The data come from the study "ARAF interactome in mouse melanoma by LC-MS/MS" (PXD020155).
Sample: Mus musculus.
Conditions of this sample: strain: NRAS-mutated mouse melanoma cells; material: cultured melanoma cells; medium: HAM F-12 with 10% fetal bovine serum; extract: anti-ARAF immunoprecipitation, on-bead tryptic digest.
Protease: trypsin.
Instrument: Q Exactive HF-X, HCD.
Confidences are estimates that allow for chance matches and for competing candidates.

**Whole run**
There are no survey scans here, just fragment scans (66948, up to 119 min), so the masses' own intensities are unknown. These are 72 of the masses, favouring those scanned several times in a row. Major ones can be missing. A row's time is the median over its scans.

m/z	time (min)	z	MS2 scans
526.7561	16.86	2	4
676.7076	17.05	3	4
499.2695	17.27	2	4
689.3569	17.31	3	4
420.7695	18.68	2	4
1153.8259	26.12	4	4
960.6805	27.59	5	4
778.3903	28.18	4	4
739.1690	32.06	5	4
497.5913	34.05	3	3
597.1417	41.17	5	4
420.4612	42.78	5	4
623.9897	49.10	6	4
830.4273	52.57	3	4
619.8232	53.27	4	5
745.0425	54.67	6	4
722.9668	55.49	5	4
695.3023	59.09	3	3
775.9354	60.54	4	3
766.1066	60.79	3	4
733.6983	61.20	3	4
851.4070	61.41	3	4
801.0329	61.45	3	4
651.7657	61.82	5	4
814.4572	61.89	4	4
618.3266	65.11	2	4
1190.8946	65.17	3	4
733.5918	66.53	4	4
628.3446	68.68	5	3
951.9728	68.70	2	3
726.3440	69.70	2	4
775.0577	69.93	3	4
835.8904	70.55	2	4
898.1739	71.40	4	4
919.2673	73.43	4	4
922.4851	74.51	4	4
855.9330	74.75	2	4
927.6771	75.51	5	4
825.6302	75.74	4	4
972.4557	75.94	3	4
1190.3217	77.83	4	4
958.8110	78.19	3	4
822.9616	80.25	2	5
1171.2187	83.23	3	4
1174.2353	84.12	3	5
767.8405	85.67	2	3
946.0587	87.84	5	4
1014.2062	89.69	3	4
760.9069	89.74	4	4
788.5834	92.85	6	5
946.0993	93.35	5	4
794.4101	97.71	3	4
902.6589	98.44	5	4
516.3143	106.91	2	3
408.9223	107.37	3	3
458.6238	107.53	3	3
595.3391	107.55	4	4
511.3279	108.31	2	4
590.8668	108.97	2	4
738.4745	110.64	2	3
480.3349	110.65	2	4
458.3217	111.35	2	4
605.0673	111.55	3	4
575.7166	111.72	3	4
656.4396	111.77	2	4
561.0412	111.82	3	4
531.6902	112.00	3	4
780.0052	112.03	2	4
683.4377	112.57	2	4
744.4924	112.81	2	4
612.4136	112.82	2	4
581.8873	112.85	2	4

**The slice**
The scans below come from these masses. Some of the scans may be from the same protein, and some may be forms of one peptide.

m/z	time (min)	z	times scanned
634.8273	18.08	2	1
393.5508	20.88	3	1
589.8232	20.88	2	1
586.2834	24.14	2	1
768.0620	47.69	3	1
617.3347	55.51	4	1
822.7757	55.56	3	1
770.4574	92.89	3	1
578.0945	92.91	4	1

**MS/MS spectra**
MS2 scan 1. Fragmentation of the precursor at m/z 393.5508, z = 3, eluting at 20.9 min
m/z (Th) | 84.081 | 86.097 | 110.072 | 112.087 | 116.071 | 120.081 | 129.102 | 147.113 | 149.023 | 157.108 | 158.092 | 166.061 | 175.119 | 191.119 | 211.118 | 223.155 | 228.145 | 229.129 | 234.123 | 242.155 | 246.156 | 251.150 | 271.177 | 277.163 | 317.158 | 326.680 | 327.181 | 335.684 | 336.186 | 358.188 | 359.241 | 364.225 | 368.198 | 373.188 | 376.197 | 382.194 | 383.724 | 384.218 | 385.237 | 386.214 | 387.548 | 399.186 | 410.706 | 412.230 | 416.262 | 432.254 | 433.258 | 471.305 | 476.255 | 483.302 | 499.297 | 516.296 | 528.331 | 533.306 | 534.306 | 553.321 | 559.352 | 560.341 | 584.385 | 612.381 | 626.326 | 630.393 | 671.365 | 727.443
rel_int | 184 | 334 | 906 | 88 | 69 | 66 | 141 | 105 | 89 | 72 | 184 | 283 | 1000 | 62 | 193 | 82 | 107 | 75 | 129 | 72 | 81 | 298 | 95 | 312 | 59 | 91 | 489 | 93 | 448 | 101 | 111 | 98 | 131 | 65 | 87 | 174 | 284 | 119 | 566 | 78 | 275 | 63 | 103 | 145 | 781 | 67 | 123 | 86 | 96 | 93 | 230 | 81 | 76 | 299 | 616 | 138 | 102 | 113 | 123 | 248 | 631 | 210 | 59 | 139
Ions assigned:
immonium L/I: 86.10
immonium H: 110.07
immonium R-NH3: 112.09
y1-H2O: 157.11
y1-NH3: 158.09
y1: 175.12
b2-NH3: 211.12
b2: 228.15
y2-NH3: 229.13
y2: 246.16
y5^2: 277.16
y3: 359.24
b7-H2O^2: 373.19
b7^2: 382.19
prec-H2O^3: 387.55
int(PSVD): 399.19
b8^2: 410.71
b4: 412.23
y4: 416.26
y9^2: 476.26
y5: 553.32
b6: 626.33
Likeliest peptide: ARPSVDHGLAR
Assignment confidence: 99%
Also possible: n/a

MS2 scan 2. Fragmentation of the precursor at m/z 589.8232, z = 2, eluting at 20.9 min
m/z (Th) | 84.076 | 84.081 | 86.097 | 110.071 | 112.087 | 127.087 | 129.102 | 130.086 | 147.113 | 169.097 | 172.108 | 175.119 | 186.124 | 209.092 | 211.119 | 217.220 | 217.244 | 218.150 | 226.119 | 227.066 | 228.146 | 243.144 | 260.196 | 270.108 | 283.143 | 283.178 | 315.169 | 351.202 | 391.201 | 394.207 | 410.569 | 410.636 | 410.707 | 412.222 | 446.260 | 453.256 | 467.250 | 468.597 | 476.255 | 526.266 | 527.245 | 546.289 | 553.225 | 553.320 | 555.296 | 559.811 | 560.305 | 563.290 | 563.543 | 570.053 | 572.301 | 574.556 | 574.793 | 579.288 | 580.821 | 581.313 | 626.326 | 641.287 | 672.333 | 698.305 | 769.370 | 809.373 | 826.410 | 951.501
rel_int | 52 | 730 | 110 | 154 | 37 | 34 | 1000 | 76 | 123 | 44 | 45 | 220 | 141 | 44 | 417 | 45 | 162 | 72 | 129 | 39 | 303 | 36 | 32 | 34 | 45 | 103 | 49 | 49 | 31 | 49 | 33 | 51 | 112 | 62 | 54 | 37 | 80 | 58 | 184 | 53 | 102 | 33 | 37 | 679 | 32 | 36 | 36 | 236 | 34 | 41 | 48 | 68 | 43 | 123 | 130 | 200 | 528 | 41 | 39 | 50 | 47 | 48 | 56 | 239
Same neutral mass as scan 1, in a different charge state and at about the same time. Shared peaks include scan 1's b2, b6, b8^2, y1, y5 and y9^2.
Ions assigned:
immonium L/I: 86.10
immonium H: 110.07
immonium R-NH3: 112.09
y1: 175.12
b2-NH3: 211.12
b2: 228.15
b8^2: 410.71
b9^2: 467.25
y9^2: 476.26
y5: 553.32
prec-H2O^2: 580.82
prec-NH3^2: 581.31
b6: 626.33
y9: 951.50
Likeliest peptide: ARPSVDHGLAR
Assignment confidence: 95%
Also possible: n/a

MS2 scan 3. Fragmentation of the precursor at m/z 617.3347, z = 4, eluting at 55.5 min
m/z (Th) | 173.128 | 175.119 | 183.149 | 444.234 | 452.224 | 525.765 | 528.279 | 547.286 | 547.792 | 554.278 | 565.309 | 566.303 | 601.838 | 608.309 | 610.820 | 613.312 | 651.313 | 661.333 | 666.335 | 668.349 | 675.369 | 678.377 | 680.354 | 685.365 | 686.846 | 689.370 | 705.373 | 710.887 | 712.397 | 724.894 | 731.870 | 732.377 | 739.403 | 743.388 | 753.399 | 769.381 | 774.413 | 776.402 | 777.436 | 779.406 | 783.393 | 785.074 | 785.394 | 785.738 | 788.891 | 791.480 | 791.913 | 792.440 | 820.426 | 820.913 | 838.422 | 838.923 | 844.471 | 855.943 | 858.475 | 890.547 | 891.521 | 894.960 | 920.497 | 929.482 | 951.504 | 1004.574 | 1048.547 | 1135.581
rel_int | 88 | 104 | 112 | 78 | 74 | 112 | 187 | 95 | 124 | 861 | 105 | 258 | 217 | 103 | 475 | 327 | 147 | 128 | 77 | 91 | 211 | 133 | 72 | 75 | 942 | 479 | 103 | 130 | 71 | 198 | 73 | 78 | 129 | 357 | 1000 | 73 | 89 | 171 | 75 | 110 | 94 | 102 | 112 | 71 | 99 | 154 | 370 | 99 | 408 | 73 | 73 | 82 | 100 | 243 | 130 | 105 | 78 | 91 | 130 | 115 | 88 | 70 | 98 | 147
Ions assigned:
y1: 175.12
y8^2: 444.23
y9^2: 525.77
b6-H2O: 547.29
y10^2: 554.28
b6: 565.31
y11^2: 610.82
y12-NH3^2: 666.34
y6-NH3: 668.35
b7: 678.38
y18^3: 680.35
y6: 685.37
y13^2: 731.87
y13^2 iso1: 732.38
y7-NH3: 769.38
y22^3: 785.07
y14^2: 788.89
b8: 791.48
y15^2: 838.42
y15^2 iso1: 838.92
b9: 890.55
y16^2: 894.96
y17^2: 951.50
b10: 1004.57
Likeliest peptide: IGGSIHLIVNNQLGYTTPAERGR
Assignment confidence: 99%
Also possible: n/a

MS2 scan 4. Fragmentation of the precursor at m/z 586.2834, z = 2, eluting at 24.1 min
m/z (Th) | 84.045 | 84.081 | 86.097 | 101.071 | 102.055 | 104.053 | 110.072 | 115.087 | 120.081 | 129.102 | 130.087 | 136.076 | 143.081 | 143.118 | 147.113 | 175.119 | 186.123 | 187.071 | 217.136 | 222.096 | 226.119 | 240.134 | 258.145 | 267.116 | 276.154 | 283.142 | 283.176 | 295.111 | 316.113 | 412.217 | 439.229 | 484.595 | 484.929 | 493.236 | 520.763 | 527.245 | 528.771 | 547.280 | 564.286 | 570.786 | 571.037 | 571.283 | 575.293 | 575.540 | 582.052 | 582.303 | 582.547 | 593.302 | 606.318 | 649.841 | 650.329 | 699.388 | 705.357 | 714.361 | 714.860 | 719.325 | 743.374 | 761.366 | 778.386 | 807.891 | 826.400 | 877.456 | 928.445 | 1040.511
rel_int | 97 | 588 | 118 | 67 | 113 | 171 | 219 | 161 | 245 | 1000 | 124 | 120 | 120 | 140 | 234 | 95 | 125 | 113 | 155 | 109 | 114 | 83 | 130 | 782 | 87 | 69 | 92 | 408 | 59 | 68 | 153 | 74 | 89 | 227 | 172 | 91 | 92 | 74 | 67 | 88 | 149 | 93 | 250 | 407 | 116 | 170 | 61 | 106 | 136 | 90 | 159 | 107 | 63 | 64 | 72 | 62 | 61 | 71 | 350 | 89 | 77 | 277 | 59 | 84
Ions assigned:
immonium E-H2O: 84.05
immonium K-NH3: 84.08
immonium Q: 101.07
immonium E: 102.06
immonium M: 104.05
y1-H2O: 129.10
y1-NH3: 130.09
immonium Y: 136.08
y1: 147.11
y2-H2O: 258.15
a2: 267.12
y2: 276.15
b2: 295.11
y7^2: 439.23
y8^2: 520.76
y5: 650.33
y6-NH3: 761.37
y6: 778.39
y7: 877.46
y8: 1040.51
Likeliest peptide: MYVQSRMEK
Assignment confidence: 99%
Also possible: n/a

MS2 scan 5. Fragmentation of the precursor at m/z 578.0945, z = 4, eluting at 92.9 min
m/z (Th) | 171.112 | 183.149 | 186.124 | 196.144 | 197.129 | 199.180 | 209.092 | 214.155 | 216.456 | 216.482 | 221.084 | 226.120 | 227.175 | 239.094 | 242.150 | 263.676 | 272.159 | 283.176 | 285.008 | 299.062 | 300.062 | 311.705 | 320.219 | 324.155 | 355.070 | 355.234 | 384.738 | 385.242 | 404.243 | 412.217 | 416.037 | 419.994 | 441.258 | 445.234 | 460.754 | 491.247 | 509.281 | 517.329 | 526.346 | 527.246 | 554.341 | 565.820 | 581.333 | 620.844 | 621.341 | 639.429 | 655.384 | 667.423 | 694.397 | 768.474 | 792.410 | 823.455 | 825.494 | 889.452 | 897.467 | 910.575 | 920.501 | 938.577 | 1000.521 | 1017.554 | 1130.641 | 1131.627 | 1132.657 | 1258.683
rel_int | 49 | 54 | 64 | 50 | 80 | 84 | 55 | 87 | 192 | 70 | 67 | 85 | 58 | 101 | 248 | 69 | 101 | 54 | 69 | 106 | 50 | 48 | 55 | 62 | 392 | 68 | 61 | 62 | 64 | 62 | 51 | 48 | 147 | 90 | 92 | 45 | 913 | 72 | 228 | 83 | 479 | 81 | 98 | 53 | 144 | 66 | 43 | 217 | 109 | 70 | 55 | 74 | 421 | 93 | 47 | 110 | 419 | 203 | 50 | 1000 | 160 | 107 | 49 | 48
Ions assigned:
int(GL): 171.11
int(LL-CO): 199.18
int(LQ-CO): 214.16
int(LL): 227.18
int(LQ): 242.15
int(LTG): 272.16
int(PPE): 324.16
int(LLQ): 355.23
b7^2: 384.74
int(LLTG): 385.24
b8-H2O^2: 404.24
b4: 441.26
y7^2: 460.75
y8^2: 509.28
b10-H2O^2: 517.33
a5: 526.35
b5: 554.34
y9^2: 565.82
y10-H2O^2: 620.84
y10-NH3^2: 621.34
a6: 639.43
b6: 667.42
y5: 694.40
b7: 768.47
y6: 823.46
b8: 825.49
y7: 920.50
b9: 938.58
y8-NH3: 1000.52
y8: 1017.55
y9: 1130.64
y10: 1258.68
Likeliest peptide: GRLNLLTGLLQLPPELMFRK
Assignment confidence: 99%
Also possible: n/a

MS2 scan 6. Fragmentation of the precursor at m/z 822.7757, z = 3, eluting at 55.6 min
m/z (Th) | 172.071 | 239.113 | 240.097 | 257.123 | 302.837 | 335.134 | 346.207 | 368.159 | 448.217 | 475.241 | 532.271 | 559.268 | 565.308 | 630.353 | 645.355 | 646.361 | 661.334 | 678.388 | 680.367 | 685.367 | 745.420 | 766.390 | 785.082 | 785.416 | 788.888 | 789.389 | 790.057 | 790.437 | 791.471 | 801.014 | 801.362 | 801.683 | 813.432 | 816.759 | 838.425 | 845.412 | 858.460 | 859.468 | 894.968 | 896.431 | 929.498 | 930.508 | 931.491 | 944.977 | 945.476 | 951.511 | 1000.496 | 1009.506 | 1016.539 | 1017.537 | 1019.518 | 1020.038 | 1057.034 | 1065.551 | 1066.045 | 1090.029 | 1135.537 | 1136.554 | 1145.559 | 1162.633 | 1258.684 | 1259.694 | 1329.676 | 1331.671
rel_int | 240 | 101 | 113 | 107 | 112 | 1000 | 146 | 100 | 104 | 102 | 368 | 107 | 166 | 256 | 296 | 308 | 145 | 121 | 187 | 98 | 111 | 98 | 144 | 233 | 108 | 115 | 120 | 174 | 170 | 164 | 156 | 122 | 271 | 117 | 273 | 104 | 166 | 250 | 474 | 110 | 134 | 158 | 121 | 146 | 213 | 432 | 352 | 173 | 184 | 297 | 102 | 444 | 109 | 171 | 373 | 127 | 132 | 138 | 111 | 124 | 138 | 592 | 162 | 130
Same neutral mass as scan 3, at another charge and at about the same time. Recurring here: that scan's b7, b8, y6, y14^2, y15^2, y16^2, y17^2 and y22^3.
Ions assigned:
b6: 565.31
b7: 678.39
y6: 685.37
y22^3: 785.08
y22^3 iso1: 785.42
y14^2: 788.89
y14^2 iso1: 789.39
b15^2: 790.44
b8: 791.47
prec-H2O^3: 816.76
y15^2: 838.43
y16^2: 894.97
b18-NH3^2: 931.49
y17^2: 951.51
y18^2: 1020.04
y12-NH3: 1331.67
Likeliest peptide: IGGSIHLIVNNQLGYTTPAERGR
Assignment confidence: 90%
Also possible: n/a

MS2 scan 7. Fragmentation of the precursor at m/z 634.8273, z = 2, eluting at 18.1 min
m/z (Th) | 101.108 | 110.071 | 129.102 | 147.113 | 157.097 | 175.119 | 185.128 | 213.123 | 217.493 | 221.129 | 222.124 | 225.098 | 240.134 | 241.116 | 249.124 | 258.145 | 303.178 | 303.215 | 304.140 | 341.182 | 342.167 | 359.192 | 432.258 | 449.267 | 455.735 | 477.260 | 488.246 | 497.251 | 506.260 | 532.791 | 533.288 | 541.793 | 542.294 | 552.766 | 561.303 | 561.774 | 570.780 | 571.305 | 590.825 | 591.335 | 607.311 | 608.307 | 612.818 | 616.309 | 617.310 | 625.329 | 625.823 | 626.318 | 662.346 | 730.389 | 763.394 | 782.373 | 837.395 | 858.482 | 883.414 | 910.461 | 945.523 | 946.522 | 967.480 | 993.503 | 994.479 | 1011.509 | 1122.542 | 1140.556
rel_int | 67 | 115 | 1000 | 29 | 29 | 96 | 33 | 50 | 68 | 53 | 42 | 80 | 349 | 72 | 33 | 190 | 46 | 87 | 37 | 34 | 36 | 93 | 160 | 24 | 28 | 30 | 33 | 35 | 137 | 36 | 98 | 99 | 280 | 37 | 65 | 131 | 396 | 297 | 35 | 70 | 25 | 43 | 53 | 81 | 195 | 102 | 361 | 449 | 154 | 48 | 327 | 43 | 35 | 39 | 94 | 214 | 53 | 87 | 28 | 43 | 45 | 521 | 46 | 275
Ions assigned:
a1: 101.11
y1-H2O: 129.10
y1: 147.11
int(TF-CO): 221.13
b2-H2O: 240.13
b2-NH3: 241.12
int(TF): 249.12
b2: 258.15
y2: 303.22
b3-H2O: 341.18
b3-NH3: 342.17
b3: 359.19
y3: 432.26
y7^2: 455.74
b4-H2O: 488.25
y8-H2O^2: 497.25
b4: 506.26
b9-H2O^2: 552.77
y4: 561.30
b9^2: 561.77
y9^2: 570.78
b5: 607.31
prec-H2O^2: 625.82
prec-NH3^2: 626.32
y5: 662.35
y6: 763.39
b7: 837.40
y7: 910.46
y8-H2O: 993.50
y8-NH3: 994.48
y8: 1011.51
b9: 1122.54
y9: 1140.56
Likeliest peptide: KETFTTEERK
Assignment confidence: 99%
Also possible: n/a

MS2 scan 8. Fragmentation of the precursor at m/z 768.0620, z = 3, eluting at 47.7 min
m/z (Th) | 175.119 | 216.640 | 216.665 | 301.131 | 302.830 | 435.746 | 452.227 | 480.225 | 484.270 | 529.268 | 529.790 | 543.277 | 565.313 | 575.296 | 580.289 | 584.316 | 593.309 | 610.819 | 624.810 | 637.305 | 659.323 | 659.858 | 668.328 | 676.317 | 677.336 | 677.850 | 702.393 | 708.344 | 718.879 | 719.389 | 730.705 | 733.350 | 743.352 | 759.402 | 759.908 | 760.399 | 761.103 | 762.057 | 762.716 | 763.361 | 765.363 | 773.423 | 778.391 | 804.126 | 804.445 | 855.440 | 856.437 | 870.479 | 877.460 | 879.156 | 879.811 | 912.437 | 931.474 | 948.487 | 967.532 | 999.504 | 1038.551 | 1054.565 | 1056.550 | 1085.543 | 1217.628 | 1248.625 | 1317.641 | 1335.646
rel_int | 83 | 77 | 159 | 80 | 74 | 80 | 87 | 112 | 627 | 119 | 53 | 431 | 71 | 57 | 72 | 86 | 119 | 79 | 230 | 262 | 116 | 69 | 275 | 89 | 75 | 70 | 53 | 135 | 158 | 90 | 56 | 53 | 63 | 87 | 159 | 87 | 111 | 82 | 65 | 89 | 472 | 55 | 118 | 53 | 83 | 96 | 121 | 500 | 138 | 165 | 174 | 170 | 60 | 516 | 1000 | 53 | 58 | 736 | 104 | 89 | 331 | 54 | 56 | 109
Ions assigned:
y1: 175.12
int(HY): 301.13
y8^2: 435.75
a4: 452.23
b4: 480.23
y9^2: 484.27
b10^2: 543.28
a5: 565.31
b5-H2O: 575.30
y5-NH3: 584.32
b5: 593.31
b11^2: 624.81
b12-H2O^2: 659.32
b12^2: 668.33
y12^2: 677.85
y6: 702.39
b13-NH3^2: 708.34
prec-H2O^3: 762.06
b14^2: 765.36
y7: 773.42
b7: 778.39
y16^2: 855.44
y8: 870.48
b8: 877.46
b9-NH3: 931.47
b9: 948.49
y9: 967.53
y10: 1054.57
b10: 1085.54
y11: 1217.63
b11: 1248.63
b12-H2O: 1317.64
b12: 1335.65
Likeliest peptide: LNDHLANVAHYSPPATNLQAR
Assignment confidence: 99%
Also possible: n/a

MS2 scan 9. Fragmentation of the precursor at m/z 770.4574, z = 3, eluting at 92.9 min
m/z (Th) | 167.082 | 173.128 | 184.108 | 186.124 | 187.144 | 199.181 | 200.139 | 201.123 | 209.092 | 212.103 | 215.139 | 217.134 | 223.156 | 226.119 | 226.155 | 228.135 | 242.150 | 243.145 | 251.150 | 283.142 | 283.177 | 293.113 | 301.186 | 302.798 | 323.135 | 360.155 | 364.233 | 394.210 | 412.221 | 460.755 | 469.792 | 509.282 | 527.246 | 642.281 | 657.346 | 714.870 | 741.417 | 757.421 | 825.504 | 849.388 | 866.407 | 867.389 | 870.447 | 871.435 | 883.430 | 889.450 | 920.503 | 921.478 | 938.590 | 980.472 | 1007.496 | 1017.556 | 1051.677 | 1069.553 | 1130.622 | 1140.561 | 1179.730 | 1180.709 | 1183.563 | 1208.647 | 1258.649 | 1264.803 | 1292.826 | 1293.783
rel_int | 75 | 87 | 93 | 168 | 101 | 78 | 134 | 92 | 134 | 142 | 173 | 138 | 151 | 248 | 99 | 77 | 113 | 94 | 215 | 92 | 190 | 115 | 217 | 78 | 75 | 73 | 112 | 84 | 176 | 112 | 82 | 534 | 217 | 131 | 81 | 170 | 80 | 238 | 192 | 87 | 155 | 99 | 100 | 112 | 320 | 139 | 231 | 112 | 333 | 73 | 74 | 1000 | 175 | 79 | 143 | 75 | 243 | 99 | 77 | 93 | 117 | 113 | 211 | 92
Same neutral mass as scan 5, in a different charge state and at about the same time. Recurring here: that scan's b8, b9, y7, y7^2, y8, y8^2 and y9.
Ions assigned:
y3-NH3^2: 217.13
y6^2: 412.22
y7^2: 460.76
b9^2: 469.79
y8^2: 509.28
b8: 825.50
y7: 920.50
b9: 938.59
y8: 1017.56
b10: 1051.68
y9: 1130.62
b11: 1179.73
a12: 1264.80
b12: 1292.83
Likeliest peptide: GRLNLLTGLLQLPPELMFRK
Assignment confidence: 90%
Also possible: n/a

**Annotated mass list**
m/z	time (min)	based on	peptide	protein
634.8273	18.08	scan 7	KETFTTEERK	Dhtkd1
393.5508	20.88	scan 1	ARPSVDHGLAR	Dhtkd1
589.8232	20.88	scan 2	ARPSVDHGLAR	Dhtkd1
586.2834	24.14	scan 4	MYVQSRMEK	Dhtkd1
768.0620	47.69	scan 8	LNDHLANVAHYSPPATNLQAR	Dhtkd1
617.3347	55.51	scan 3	IGGSIHLIVNNQLGYTTPAERGR	Dhtkd1
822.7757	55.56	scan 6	IGGSIHLIVNNQLGYTTPAERGR	Dhtkd1
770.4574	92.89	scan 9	GRLNLLTGLLQLPPELMFRK	Dhtkd1
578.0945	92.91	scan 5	GRLNLLTGLLQLPPELMFRK	Dhtkd1

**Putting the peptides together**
- Scans 1, 2, 3, 4, 5, 6, 7, 8 and 9: 6 peptides of 2-oxoadipate dehydrogenase complex component E1 (Dhtkd1, A2ATU0). These scans cover residues 49-59, 156-165, 226-245, 357-379, 489-509 and 555-563 of its 921 residues.